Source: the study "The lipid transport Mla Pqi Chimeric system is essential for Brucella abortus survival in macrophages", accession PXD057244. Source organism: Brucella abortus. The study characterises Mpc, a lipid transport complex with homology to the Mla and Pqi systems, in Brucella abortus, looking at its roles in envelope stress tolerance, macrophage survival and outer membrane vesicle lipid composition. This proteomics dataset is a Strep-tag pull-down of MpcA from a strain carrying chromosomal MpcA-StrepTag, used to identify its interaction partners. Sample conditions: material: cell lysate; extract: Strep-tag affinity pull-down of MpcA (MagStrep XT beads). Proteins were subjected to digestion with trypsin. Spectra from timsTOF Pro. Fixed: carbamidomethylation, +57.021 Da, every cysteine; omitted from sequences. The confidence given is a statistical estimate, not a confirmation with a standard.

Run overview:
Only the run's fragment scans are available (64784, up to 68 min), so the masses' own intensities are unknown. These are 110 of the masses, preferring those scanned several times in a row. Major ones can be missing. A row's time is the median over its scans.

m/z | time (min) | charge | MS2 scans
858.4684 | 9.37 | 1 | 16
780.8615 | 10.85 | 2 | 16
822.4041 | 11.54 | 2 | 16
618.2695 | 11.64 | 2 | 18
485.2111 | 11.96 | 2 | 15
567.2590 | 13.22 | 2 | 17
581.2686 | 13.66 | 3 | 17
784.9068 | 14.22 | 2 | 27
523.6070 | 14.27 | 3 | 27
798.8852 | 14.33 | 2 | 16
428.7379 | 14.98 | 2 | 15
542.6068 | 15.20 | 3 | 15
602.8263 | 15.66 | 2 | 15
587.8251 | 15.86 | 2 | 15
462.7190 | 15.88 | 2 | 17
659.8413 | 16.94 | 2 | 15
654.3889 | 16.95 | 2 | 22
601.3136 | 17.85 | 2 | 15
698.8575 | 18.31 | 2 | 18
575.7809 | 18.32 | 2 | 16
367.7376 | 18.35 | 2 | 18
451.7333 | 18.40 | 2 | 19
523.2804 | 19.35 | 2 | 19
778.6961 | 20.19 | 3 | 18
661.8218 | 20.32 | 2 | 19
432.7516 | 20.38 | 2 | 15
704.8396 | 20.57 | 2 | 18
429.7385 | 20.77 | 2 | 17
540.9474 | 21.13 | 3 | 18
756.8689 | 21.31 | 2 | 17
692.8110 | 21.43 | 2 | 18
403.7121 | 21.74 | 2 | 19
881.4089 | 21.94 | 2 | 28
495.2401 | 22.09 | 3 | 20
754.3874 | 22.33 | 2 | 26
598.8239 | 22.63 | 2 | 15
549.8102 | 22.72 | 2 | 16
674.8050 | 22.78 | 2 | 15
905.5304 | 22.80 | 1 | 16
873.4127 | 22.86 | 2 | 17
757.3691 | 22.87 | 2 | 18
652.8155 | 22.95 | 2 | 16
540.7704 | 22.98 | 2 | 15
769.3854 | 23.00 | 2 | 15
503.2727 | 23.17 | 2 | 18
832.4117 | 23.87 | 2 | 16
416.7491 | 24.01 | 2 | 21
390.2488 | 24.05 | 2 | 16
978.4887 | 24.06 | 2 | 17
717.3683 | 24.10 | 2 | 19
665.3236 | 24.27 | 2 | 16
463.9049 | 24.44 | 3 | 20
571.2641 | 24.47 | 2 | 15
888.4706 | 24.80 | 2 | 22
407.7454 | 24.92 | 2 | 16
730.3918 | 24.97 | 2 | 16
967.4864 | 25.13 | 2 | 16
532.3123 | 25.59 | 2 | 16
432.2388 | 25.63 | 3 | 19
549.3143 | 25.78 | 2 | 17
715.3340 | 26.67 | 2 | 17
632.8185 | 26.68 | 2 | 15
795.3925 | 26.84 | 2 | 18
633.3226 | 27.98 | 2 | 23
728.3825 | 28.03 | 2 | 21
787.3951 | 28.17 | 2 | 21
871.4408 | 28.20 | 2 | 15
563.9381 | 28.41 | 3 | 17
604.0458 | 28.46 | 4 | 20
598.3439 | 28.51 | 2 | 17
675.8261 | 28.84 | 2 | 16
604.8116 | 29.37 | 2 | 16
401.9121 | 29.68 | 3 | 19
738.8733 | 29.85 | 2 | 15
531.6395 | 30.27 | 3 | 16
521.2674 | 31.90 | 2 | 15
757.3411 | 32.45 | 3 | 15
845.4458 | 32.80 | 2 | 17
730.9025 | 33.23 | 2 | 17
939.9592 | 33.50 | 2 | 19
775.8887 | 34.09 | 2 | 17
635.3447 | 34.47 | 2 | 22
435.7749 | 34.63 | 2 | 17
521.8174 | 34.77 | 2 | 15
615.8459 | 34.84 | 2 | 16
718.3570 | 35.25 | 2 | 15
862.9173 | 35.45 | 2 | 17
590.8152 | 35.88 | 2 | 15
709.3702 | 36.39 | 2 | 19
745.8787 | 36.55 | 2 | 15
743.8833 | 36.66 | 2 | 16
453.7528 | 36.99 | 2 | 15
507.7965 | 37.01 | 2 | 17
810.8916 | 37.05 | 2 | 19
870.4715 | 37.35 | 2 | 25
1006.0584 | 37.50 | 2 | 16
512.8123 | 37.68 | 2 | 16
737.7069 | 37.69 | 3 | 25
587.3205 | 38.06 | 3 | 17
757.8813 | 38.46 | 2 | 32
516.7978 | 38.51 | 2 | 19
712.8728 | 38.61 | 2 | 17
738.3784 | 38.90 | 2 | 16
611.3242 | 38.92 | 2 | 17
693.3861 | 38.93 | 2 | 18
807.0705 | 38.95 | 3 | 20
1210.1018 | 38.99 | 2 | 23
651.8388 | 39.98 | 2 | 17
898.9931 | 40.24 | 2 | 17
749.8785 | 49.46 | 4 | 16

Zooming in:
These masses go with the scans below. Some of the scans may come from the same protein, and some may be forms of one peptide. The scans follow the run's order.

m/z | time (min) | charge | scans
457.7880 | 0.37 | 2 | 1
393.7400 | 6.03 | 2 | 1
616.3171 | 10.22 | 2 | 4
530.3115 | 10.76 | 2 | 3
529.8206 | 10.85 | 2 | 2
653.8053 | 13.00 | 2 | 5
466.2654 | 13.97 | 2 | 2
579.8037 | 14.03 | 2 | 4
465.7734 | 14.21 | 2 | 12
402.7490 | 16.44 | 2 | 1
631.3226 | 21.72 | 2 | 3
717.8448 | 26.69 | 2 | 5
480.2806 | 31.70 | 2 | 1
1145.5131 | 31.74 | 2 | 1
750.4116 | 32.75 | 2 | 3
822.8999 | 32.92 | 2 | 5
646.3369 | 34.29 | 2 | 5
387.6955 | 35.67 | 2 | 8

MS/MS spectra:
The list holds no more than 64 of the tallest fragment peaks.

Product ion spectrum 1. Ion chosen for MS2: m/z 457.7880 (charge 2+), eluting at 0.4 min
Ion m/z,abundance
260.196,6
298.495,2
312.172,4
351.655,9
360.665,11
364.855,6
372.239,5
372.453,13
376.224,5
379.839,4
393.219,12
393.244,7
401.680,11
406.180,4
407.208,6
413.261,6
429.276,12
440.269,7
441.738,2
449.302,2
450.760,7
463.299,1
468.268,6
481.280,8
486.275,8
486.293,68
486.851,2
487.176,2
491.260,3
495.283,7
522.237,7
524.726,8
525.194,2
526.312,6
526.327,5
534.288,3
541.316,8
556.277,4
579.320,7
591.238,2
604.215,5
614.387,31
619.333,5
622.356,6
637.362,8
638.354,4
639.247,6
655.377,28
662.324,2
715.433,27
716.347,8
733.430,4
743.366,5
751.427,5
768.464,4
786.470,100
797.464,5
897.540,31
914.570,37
Fragment annotation: y2 +IK at 260.196; y4 +PE at 486.293; y5 +K at 614.387; y6 +T at 715.433; y7 +A at 786.470; b4 at 429.276; b5 +P at 526.327; b6 +E at 655.377; b7 +I at 768.464; b6-H2O at 637.362; b6-NH3 at 638.354; b7-NH3 at 751.427; b7-NH3²⁺ at 376.224; parent at 914.570
Candidate: KATKPEIK, very strong
Source protein: Large ribosomal subunit protein uL23 (rplW, Q57CR0)

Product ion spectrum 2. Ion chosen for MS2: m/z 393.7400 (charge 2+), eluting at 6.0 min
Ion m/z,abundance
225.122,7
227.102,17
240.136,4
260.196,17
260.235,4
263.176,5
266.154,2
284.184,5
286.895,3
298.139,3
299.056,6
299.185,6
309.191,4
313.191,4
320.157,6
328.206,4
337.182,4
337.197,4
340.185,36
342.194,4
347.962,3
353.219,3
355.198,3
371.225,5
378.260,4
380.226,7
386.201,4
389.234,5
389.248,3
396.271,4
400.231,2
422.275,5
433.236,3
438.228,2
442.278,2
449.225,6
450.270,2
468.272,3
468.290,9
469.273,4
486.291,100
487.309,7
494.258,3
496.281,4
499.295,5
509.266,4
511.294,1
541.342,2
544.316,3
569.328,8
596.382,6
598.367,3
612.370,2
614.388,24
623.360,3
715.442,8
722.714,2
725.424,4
Against scan 1, the neutral mass is about 128.10 Da lighter. The peaks in common include that scan's y2, y4, y5 and y6.
Fragment annotation: y2 +IK at 260.196; y3 +E at 389.234; y4 +P at 486.291; y5 +K at 614.388; y6 +T at 715.442; y3-H2O at 371.225; y4-H2O at 468.290; y4-NH3 at 469.273; y5-H2O at 596.382; y5-NH3²⁺ at 299.185; b4-H2O at 380.226; b5-H2O at 509.266; int. PE at 227.102; int. PEI at 340.185; int. KPE at 355.198
Candidate: ATKPEIK, very strong
Source protein: Large ribosomal subunit protein uL23 (rplW, Q57CR0)

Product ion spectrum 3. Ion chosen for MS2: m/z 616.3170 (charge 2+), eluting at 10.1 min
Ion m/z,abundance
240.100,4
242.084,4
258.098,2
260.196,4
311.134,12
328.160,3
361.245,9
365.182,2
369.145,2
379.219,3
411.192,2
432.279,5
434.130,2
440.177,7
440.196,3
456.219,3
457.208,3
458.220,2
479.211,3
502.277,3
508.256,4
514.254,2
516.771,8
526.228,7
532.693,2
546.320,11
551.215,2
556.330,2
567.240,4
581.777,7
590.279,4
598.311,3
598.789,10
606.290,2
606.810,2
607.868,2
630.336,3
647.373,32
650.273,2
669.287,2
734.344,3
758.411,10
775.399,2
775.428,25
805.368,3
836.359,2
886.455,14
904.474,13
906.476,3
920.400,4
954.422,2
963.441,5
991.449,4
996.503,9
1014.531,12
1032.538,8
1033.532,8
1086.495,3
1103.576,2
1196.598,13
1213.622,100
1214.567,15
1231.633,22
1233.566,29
Fragment annotation: y2 +LK at 260.196; y3 +T at 361.245; y4 +A at 432.279; y5 +N at 546.320; y6 +T at 647.373; y7 +Q at 775.428; y8 +E at 904.474; y9 +Q at 1032.538; y9²⁺ at 516.771; y10 +A at 1103.576; b3 +QAQ at 328.160; b4 +E at 457.208; y6-NH3 at 630.336; y7-NH3 at 758.411; y7-H2O²⁺ at 379.219; y8-H2O at 886.455; y9-H2O at 1014.531; y9-NH3²⁺ at 508.256; b3-NH3 at 311.134; b4-NH3 at 440.177; b6-NH3 at 669.287; b9-H2O at 954.422; parent at 1231.633
Candidate: QAQEQTNATLK, very strong
Source protein: Uncharacterized protein (BruAb1_1277, Q57CM0)

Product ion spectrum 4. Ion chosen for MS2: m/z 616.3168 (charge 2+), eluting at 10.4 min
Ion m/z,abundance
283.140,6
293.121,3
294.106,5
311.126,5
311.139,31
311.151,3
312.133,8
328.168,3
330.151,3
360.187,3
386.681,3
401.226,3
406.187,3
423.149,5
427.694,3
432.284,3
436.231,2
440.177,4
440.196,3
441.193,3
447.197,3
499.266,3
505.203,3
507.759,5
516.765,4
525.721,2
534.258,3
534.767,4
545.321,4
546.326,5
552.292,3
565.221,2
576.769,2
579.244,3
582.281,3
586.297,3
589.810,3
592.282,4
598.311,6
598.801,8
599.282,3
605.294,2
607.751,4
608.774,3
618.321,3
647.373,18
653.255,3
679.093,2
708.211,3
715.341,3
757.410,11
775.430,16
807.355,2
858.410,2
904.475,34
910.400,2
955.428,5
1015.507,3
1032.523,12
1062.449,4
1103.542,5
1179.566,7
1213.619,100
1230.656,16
Same precursor as scan 3 and at about the same time. The peaks in common include that scan's y4, y5, y6, y7, y8, y9 and y9²⁺.
Fragment annotation: y4 at 432.284; y5 +N at 546.326; y6 +T at 647.373; y7 +Q at 775.430; y8 +E at 904.475; y9 +Q at 1032.523; y9²⁺ at 516.765; y10²⁺ +A at 552.292; y7-H2O at 757.410; y9-NH3 at 1015.507; y9-H2O²⁺ at 507.759; b3-NH3 at 311.139; b4-NH3 at 440.177; b9-NH3 at 955.428
Candidate: QAQEQTNATLK, very strong
Source protein: Uncharacterized protein (BruAb1_1277, Q57CM0)

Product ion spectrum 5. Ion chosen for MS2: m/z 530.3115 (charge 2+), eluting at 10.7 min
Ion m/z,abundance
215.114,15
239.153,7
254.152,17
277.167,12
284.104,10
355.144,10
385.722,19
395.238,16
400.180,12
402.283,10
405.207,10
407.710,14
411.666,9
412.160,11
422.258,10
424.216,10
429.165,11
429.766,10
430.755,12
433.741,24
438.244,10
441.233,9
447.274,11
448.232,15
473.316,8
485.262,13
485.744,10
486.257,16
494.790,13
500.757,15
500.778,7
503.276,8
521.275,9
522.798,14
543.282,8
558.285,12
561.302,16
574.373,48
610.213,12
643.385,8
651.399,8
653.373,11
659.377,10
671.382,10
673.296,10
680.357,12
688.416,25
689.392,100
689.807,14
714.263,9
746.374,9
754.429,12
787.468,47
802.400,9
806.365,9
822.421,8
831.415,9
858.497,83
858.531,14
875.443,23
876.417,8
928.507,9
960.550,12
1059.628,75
Fragment annotation: y3 +VRK at 402.283; y4 +A at 473.316; y5 +T at 574.373; y6 +N[+0.9840] at 689.392; y9 +TAV at 960.550; b5 at 486.257; y6-H2O at 671.382; y7-H2O²⁺ at 385.722; b3-H2O at 254.152
Candidate: VTAVN[+0.9840]TAVRK, strong
Source protein: Large ribosomal subunit protein uL23 (rplW, Q57CR0)

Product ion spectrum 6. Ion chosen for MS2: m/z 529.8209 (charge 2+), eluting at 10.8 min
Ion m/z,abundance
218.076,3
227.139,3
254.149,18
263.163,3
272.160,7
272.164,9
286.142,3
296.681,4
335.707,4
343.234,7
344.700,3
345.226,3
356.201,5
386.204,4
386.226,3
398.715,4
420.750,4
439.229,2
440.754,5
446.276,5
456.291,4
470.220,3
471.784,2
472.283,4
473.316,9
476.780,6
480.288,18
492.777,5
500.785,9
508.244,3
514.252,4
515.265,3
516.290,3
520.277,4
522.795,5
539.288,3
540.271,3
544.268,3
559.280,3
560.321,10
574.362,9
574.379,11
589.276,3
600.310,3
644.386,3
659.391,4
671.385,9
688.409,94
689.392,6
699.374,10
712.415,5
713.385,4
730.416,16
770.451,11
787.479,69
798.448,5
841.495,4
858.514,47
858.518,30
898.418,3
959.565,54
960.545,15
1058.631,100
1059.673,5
Compared with scan 5, the neutral mass is about 0.98 Da lighter. Recurring here: that scan's y4 and y5. Shifted by that mass: that scan's y6 to 688.409, y9 to 959.565.
Fragment annotation: y4 at 473.316; y5 +T at 574.362; y6 +N at 688.409; y7 +V at 787.479; y8 +A at 858.514; y9 +T at 959.565; y9²⁺ at 480.288; b3 +VTA at 272.160; y4-NH3 at 456.291; y6-NH3 at 671.385; y6-H2O²⁺ at 335.707; y7-NH3 at 770.451; y8-NH3 at 841.495; y8-H2O²⁺ at 420.750; b3-H2O at 254.149; parent at 1058.631; int. TAVN at 386.204
Candidate: VTAVNTAVRK, very strong
Source protein: Large ribosomal subunit protein uL23 (rplW, Q57CR0)

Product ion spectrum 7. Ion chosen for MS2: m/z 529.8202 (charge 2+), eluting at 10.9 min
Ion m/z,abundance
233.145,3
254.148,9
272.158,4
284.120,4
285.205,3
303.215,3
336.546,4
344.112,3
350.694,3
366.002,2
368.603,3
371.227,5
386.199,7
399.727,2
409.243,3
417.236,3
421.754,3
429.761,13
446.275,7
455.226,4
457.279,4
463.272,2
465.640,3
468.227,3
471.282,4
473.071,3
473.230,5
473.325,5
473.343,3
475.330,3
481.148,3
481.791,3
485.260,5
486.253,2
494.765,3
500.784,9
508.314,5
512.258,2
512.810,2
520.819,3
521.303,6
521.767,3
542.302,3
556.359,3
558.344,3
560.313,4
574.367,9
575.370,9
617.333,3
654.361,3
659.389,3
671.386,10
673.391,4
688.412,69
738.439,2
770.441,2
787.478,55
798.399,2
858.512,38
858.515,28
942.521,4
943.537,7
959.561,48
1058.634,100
The same precursor as scan 6 and at about the same time. Recurring here: that scan's b3, y4, y5, y6, y7, y8 and y9.
Fragment annotation: y2 +RK at 303.215; y4 +AV at 473.325; y5 +T at 574.367; y6 +N at 688.412; y7 +V at 787.478; y8 +A at 858.515; y8²⁺ at 429.761; y9 +T at 959.561; b3 +VTA at 272.158; b4 +V at 371.227; y2-H2O at 285.205; y5-H2O at 556.359; y6-NH3 at 671.386; y7-NH3 at 770.441; y9-NH3 at 942.521; y9-H2O²⁺ at 471.282; b3-H2O at 254.148; parent-H2O²⁺ at 520.819; parent-NH3²⁺ at 521.303; parent at 1058.634
Candidate: VTAVNTAVRK, very strong
Source protein: Large ribosomal subunit protein uL23 (rplW, Q57CR0)

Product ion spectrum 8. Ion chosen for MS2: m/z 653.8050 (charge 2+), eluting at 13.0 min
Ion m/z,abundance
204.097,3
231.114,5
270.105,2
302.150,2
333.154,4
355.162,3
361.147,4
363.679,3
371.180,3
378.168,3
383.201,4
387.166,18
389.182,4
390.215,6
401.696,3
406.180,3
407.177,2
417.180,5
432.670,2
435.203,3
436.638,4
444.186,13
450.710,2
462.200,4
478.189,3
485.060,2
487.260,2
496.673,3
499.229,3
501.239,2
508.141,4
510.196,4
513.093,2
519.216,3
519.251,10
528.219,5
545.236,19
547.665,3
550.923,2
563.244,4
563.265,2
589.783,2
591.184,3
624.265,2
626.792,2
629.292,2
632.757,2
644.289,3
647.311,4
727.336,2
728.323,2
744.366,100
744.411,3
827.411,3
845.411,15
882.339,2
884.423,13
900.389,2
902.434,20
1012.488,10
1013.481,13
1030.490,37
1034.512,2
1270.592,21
Fragment annotation: y4 at 390.215; y5 +E at 519.251; y6 +Q at 647.311; y7 +P at 744.366; y8 +T at 845.411; y9 +G at 902.434; y10 +Q at 1030.490; b4 at 462.200; b5 +T at 563.244; y5-H2O at 501.239; y6-H2O at 629.292; y7-NH3 at 727.336; y7-H2O²⁺ at 363.679; y8-H2O at 827.411; y9-H2O at 884.423; y10-H2O at 1012.488; b3-H2O at 387.166; b4-H2O at 444.186; b5-H2O at 545.236; int. FQG at 333.154; int. PQE at 355.162
Candidate: EFQGTPQEGASR, very strong
Source protein: Uncharacterized protein (BruAb1_1277, Q57CM0)

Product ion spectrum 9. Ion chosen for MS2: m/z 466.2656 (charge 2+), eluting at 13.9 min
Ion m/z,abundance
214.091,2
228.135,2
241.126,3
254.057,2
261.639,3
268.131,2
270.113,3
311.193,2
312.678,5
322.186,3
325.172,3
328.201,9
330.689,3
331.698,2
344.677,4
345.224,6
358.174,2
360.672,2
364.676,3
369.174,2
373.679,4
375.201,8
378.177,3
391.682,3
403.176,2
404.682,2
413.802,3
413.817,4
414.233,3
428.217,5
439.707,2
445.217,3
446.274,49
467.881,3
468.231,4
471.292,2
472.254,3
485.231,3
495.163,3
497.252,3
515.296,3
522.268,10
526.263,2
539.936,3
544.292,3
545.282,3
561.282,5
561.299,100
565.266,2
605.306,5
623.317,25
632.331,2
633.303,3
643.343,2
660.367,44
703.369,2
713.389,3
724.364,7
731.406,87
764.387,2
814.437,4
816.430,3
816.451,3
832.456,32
Relative to scan 5, the neutral mass is about 128.09 Da lighter. Shifted by that mass: that scan's y4 to 345.224 (y3 here), y5 to 446.274 (y4 here), y6 to 561.299 (y5 here), y9 to 832.456 (y8 here).
Fragment annotation: y3 +AVR at 345.224; y4 +T at 446.274; y5 +N[+0.9840] at 561.299; y6 +V at 660.367; y6²⁺ at 330.689; y7 +A at 731.406; y8 +T at 832.456; y3-NH3 at 328.201; y6-NH3 at 643.343; y7-H2O at 713.389; y8-H2O at 814.437
Candidate: VTAVN[+0.9840]TAVR, very strong
Source protein: Large ribosomal subunit protein uL23 (rplW, Q57CR0)

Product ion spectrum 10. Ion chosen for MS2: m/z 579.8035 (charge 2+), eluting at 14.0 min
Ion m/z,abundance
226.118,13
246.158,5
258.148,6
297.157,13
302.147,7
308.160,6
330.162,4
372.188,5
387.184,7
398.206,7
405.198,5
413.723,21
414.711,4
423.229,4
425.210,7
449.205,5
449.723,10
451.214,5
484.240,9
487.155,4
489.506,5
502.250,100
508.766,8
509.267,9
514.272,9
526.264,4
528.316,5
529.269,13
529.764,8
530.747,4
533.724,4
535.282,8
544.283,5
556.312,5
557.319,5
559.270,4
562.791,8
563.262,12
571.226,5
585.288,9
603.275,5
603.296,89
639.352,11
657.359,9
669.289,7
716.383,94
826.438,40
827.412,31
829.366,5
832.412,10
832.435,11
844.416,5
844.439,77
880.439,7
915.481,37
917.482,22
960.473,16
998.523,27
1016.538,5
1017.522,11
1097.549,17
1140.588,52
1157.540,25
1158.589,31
Fragment annotation: y3 +EEK at 405.198; y4 +P at 502.250; y5 +T at 603.296; y5²⁺ at 302.147; y6 +I at 716.383; y7 +Q at 844.439; y8 +A at 915.481; y9 +T at 1016.538; y9²⁺ at 508.766; y10²⁺ +A at 544.283; b6 at 556.312; b7 +T at 657.359; y2-H2O at 258.148; y3-H2O at 387.184; y4-H2O at 484.240; y5-H2O at 585.288; y7-H2O at 826.438; y7-NH3 at 827.412; y7-H2O²⁺ at 413.723; y8-NH3²⁺ at 449.723; y9-H2O at 998.523; y10-H2O²⁺ at 535.282; b3-H2O at 226.118; b4-H2O at 297.157; b5-H2O at 425.210; b7-H2O at 639.352; a6 at 528.316; int. ATAQ at 372.188; y9²⁺ iso1 at 509.267
Candidate: AATAQITPEEK, very strong
Source protein: Uncharacterized protein (BruAb1_1277, Q57CM0)

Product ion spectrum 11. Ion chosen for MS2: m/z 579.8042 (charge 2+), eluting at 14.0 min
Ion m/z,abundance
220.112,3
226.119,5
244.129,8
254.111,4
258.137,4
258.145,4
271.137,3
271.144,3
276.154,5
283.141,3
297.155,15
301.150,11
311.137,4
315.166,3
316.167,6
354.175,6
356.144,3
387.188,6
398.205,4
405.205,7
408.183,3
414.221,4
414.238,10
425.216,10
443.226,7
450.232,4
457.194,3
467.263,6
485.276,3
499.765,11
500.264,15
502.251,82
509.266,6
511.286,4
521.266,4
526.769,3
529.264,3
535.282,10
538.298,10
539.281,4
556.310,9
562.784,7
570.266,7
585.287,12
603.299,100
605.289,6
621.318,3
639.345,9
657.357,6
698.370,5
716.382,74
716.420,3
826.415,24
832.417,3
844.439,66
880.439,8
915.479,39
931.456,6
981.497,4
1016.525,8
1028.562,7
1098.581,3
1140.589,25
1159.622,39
The same precursor as scan 10 and at about the same time. Shared peaks include scan 10's b6, b7, y4, y5, y6, y7, y8 and y9.
Fragment annotation: y2 +EK at 276.154; y4 +PE at 502.251; y5 +T at 603.299; y6 +I at 716.382; y7 +Q at 844.439; y8 +A at 915.479; y9 +T at 1016.525; b3 +AAT at 244.129; b4 +A at 315.166; b5 +Q at 443.226; b6 +I at 556.310; b7 +T at 657.357; y2-H2O at 258.145; y3-H2O at 387.188; y5-H2O at 585.287; y6-H2O at 698.370; y9-H2O²⁺ at 499.765; y10-H2O²⁺ at 535.282; b3-H2O at 226.119; b4-H2O at 297.155; b5-H2O at 425.216; b6-H2O at 538.298; b6-NH3 at 539.281; b7-H2O at 639.345; int. TAQ-H2O at 283.141; int. TAQ at 301.150; int. PEE at 356.144; int. TAQI at 414.238; int. TPEE at 457.194
Candidate: AATAQITPEEK, very strong
Source protein: Uncharacterized protein (BruAb1_1277, Q57CM0)

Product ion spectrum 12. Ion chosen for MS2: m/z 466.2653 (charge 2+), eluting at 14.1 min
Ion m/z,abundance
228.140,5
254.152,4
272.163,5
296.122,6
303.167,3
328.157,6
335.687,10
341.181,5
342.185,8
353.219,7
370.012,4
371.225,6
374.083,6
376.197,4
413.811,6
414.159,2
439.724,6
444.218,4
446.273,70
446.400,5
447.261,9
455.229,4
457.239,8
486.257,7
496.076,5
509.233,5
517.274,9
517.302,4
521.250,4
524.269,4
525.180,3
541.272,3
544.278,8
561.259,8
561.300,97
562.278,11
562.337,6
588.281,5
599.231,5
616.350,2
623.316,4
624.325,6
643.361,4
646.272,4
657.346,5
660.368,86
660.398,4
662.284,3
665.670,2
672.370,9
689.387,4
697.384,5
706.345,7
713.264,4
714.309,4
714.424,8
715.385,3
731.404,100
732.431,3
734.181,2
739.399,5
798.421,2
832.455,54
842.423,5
The same precursor as scan 9 and at about the same time. Recurring here: that scan's y4, y5, y6, y7 and y8.
Fragment annotation: y4 at 446.273; y5 +N[+0.9840] at 561.300; y6 +V at 660.368; y7 +A at 731.404; y8 +T at 832.455; b3 +VTA at 272.163; b4 +V at 371.225; b5 +N[+0.9840] at 486.257; y5-NH3 at 544.278; b3-H2O at 254.152; b4-H2O at 353.219; b8-H2O at 739.399
Candidate: VTAVN[+0.9840]TAVR, very strong
Source protein: Large ribosomal subunit protein uL23 (rplW, Q57CR0)

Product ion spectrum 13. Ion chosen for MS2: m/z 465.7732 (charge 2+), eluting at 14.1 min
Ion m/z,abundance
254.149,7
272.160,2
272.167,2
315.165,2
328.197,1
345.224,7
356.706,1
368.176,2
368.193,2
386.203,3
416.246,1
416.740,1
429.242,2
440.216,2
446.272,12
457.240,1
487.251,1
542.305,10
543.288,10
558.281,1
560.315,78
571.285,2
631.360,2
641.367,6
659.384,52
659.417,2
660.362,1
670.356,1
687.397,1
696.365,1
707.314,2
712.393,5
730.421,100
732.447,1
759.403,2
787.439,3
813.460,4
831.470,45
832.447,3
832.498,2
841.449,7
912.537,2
Relative to scan 12, the neutral mass is about 0.98 Da lighter. The peaks in common include scan 12's b3 and y4. Moved by the same mass: scan 12's y5 to 560.315, y6 to 659.384, y7 to 730.421, y8 to 831.470.
Fragment annotation: y3 +AVR at 345.224; y4 +T at 446.272; y5 +N at 560.315; y6 +V at 659.384; y7 +A at 730.421; y8 +T at 831.470; b3 +VTA at 272.160; y3-NH3 at 328.197; y4-NH3 at 429.242; y5-H2O at 542.305; y5-NH3 at 543.288; y6-H2O at 641.367; y7-H2O²⁺ at 356.706; y8-H2O at 813.460; b3-H2O at 254.149; int. VNT at 315.165; int. TAVN at 386.203
Candidate: VTAVNTAVR, very strong
Source protein: Large ribosomal subunit protein uL23 (rplW, Q57CR0)

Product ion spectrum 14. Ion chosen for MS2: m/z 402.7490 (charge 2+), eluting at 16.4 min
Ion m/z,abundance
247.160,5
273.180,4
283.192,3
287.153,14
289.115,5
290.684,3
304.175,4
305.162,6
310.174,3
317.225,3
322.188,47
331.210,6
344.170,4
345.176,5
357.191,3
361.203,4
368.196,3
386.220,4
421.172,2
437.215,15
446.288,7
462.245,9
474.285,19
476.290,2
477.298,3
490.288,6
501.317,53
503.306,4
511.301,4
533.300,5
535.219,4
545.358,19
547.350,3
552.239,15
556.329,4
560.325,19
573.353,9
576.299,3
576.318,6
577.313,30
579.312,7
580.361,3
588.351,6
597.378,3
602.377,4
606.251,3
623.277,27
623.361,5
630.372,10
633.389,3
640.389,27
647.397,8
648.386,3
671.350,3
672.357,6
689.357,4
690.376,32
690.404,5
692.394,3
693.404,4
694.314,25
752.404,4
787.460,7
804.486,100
Fragment annotation: y3 +VGR at 331.210; y5 +GL at 501.317; b2 +FR at 304.175; b3 +G at 361.203; b4 +L at 474.285; b5 +V at 573.353; b6 +G at 630.372; y6-NH3 at 640.389; b2-NH3 at 287.153; b3-NH3 at 344.170; b5-NH3 at 556.329; a4 at 446.288; a5 at 545.358; a6 at 602.377; parent at 804.486
Candidate: FRGLVGR, strong
Source protein: Large ribosomal subunit protein uL23 (rplW, Q57CR0)

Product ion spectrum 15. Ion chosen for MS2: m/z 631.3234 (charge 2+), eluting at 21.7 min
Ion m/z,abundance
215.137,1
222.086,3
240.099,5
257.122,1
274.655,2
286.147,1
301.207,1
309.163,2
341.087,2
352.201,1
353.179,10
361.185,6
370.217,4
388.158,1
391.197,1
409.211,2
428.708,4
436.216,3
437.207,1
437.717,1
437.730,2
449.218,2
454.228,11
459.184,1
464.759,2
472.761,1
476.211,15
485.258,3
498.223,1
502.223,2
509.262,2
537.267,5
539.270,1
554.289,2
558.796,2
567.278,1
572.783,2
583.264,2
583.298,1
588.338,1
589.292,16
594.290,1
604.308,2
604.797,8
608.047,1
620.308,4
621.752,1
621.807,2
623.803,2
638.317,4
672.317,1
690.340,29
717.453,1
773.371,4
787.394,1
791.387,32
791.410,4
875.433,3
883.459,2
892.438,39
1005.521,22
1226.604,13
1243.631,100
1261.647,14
Fragment annotation: y3 +ADR at 361.185; y4 +D at 476.211; y5 +L at 589.292; y6 +T at 690.340; y7 +T at 791.387; y8 +T at 892.438; y9 +L at 1005.521; b2 +QQ at 257.122; y4-NH3 at 459.184; y5-H2O²⁺ at 286.147; y7-H2O at 773.371; y8-H2O²⁺ at 437.717; b2-NH3 at 240.099; b3-H2O at 352.201; b3-NH3 at 353.179; b4-NH3 at 454.228; b5-H2O at 554.289; b8-H2O at 883.459; int. LT at 215.137
Candidate: QQLTTTLDADR, very strong
Source protein: Uncharacterized protein (BruAb1_1277, Q57CM0)

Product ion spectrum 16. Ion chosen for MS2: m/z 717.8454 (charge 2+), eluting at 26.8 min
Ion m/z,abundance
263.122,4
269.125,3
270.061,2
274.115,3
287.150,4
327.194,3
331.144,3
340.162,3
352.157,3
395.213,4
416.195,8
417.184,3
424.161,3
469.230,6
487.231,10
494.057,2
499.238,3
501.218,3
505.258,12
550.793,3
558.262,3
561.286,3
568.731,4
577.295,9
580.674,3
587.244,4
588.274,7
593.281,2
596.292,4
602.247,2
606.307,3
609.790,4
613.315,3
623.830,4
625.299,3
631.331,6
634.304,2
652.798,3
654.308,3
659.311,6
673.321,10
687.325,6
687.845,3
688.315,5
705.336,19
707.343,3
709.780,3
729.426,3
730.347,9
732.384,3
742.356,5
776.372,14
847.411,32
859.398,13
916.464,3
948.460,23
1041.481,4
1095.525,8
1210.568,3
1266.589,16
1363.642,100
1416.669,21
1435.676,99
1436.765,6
Fragment annotation: y4 at 505.258; y6 +EA at 705.336; y7 +A at 776.372; y8 +A at 847.411; y9 +T at 948.460; y10 +F at 1095.525; y13 +GGG at 1266.589; y14 +P at 1363.642; b5 at 340.162; b6 +F at 487.231; b7 +T at 588.274; b8 +A at 659.311; b9 +A at 730.347; b10 +E at 859.398; y6-H2O at 687.325; y6-NH3 at 688.315; y14-H2O²⁺ at 673.321; int. PGGG at 269.125; int. QAM at 331.144; int. PGGGF at 416.195
Candidate: APGGGFTAAEAQAMR, very strong
Source protein: Uncharacterized protein (BruAb1_1277, Q57CM0)

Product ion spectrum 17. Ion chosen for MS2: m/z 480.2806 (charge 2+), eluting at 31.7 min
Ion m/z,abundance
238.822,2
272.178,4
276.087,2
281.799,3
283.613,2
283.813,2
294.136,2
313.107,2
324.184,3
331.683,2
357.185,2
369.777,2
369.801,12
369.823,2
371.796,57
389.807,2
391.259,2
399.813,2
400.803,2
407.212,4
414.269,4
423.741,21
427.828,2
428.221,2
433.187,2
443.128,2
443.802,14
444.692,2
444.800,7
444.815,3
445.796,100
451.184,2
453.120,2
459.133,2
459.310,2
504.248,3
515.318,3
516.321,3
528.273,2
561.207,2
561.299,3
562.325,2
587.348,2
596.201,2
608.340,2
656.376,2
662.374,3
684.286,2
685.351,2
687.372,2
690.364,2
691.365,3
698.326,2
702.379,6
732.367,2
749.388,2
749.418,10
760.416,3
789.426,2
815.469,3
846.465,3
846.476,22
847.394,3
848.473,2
Fragment annotation: y4 at 414.269; y5 +T at 515.318; y6 +F at 662.374; y7 +S at 749.418; y8 +P at 846.476; y8²⁺ at 423.741; b5-H2O at 528.273
Candidate: LPSFTPAVK, very strong
Source protein: Ribosomal RNA small subunit methyltransferase H (rsmH, Q57C70)

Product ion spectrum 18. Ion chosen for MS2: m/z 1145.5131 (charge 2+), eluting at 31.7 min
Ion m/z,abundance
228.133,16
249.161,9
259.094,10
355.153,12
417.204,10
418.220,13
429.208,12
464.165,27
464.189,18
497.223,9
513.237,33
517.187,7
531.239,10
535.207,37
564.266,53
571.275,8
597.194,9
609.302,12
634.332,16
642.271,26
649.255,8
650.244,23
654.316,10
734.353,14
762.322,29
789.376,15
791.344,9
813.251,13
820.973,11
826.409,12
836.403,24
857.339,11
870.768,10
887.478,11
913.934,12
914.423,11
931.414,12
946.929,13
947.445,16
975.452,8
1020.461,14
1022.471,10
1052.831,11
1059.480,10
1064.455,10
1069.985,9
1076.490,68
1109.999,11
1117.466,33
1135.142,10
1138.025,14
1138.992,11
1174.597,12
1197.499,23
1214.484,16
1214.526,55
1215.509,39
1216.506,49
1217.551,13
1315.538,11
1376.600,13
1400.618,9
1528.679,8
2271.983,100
Fragment annotation: y4 at 464.165; y5 +A at 535.207; y6 +N at 649.255; y7 +L at 762.322; y10 +PEE at 1117.466; y11 +P at 1214.526; b5 at 564.266; b9 at 975.452; b10 +T at 1076.490; b14 at 1528.679; y5-H2O at 517.187; y11-NH3 at 1197.499; b10-NH3 at 1059.480; a2 at 249.161; a9 at 947.445; int. PEELNA at 654.316
Candidate: YLSAEPEQGTPPEELNATNDD, strong
Source protein: Uncharacterized protein (BruAb1_0064, Q57FV2)

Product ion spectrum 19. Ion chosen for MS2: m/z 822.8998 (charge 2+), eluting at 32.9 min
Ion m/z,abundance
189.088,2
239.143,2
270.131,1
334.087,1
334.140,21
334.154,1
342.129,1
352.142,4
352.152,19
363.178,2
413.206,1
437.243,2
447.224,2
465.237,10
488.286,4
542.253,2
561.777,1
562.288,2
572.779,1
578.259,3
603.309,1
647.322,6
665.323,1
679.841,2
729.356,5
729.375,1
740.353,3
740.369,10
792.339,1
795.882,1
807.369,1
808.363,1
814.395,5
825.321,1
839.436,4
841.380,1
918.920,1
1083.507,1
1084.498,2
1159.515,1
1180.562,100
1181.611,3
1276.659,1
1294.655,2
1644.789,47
Fragment annotation: y4 at 488.286; y5 +D at 603.309; y6 +H at 740.369; y7 +V at 839.436; y9 +ED at 1083.507; y9²⁺ at 542.253; y10 +P at 1180.562; y11²⁺ +L at 647.322; b2 +ST at 189.088; b3 +Y at 352.152; b4 +L at 465.237; b5 +P at 562.288; b3-H2O at 334.140; b4-H2O at 447.224; a4 at 437.243; parent-NH3²⁺ at 814.395; parent at 1644.789; int. PED at 342.129; int. PEDVH at 578.259
Candidate: STYLPEDVHDALER, very strong
Source protein: Uncharacterized protein (BruAb1_0064, Q57FV2)

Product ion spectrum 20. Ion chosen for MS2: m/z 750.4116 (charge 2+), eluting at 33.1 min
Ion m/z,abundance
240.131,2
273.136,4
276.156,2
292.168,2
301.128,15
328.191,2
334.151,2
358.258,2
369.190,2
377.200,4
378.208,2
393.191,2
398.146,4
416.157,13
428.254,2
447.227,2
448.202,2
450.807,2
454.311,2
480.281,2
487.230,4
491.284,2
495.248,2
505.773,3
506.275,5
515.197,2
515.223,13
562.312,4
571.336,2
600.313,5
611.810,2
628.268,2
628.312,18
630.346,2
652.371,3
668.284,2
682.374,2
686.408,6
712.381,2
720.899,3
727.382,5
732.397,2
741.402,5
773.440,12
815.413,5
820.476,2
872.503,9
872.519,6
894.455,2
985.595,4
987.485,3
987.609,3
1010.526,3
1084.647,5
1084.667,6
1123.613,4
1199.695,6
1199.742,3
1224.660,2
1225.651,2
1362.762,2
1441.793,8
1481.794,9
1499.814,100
Fragment annotation: y2 +EK at 276.156; y3 +T at 377.200; y6 +PVI at 686.408; y7 +S at 773.440; y8 +V at 872.503; y9 +I at 985.595; y10 +V at 1084.667; y11 +D at 1199.695; y12 +Y at 1362.762; b2 +HY at 301.128; b3 +D at 416.157; b4 +V at 515.223; b5 +I at 628.312; b6 +V at 727.382; b9 +SPV at 1010.526; b9²⁺ at 505.773; b10 +I at 1123.613; b10²⁺ at 562.312; b11 +T at 1224.660; y5-H2O at 571.336; b3-H2O at 398.146; b8-H2O²⁺ at 447.227; a2 at 273.136; a4 at 487.230; a5 at 600.313; parent-H2O²⁺ at 741.402; parent at 1499.814
Candidate: HYDVIVSPVITEK, very strong
Source protein: Large ribosomal subunit protein uL23 (rplW, Q57CR0)

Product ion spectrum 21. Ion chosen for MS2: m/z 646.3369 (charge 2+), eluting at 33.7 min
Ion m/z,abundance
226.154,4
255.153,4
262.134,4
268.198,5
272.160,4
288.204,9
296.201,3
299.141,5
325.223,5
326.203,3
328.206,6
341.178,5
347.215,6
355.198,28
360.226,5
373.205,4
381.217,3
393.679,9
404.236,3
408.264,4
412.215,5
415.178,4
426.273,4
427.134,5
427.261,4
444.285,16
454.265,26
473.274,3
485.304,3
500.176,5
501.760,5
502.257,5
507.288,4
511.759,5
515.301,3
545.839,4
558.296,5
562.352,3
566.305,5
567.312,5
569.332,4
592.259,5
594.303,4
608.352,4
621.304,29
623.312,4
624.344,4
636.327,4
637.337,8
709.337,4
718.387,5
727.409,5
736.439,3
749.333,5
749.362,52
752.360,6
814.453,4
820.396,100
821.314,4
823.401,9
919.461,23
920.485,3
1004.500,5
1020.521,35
Fragment annotation: none made
Candidate: no reliable match

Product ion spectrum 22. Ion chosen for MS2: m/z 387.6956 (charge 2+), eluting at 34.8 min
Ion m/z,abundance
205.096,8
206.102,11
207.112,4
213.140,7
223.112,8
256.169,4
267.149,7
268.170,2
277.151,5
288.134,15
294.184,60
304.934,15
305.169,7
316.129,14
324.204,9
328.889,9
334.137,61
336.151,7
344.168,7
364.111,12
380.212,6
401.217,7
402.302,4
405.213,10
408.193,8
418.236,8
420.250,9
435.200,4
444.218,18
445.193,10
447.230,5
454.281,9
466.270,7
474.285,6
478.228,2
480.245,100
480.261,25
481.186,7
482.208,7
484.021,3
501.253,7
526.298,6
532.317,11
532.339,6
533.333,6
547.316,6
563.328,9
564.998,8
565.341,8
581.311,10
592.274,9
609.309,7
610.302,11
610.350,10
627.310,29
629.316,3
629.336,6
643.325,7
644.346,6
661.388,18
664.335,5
Fragment annotation: none made
Candidate: not identified

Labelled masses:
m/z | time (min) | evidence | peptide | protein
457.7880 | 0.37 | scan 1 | KATKPEIK | rplW
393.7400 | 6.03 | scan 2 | ATKPEIK | rplW
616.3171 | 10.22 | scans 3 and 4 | QAQEQTNATLK | Uncharacterized protein (Q57CM0)
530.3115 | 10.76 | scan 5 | VTAVN[+0.9840]TAVRK | rplW
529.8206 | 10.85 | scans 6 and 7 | VTAVNTAVRK | rplW
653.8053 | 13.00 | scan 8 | EFQGTPQEGASR | Uncharacterized protein (Q57CM0)
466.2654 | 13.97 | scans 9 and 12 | VTAVN[+0.9840]TAVR | rplW
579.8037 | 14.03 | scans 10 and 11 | AATAQITPEEK | Uncharacterized protein (Q57CM0)
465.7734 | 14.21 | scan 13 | VTAVNTAVR | rplW
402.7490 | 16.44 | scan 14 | FRGLVGR | rplW
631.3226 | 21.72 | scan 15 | QQLTTTLDADR | Uncharacterized protein (Q57CM0)
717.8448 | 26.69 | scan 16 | APGGGFTAAEAQAMR | Uncharacterized protein (Q57CM0)
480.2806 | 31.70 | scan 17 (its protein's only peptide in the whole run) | LPSFTPAVK | rsmH (rests on one peptide)
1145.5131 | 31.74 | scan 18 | YLSAEPEQGTPPEELNATNDD | Uncharacterized protein (Q57FV2)
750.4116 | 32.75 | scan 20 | HYDVIVSPVITEK | rplW
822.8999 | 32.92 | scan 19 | STYLPEDVHDALER | Uncharacterized protein (Q57FV2)
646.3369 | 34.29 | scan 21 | no label | -
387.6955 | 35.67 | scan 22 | no label | -

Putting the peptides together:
- Scans 1, 2, 5, 6, 7, 9, 12, 13, 14 and 20: 6 peptides of Large ribosomal subunit protein uL23 (rplW, Q57CR0). These scans cover residues 6-18, 35-42, 53-62 and 68-74 of its 97 residues.
- Scans 3, 4, 8, 10, 11, 15 and 16: 5 peptides of Uncharacterized protein (BruAb1_1277, Q57CM0). These scans cover residues 57-68, 81-102, 110-124 and 126-136 of its 143 residues.
- Scans 18 and 19: 2 peptides of Uncharacterized protein (BruAb1_0064, Q57FV2). These scans cover residues 2-15 and 43-63 of its 63 residues.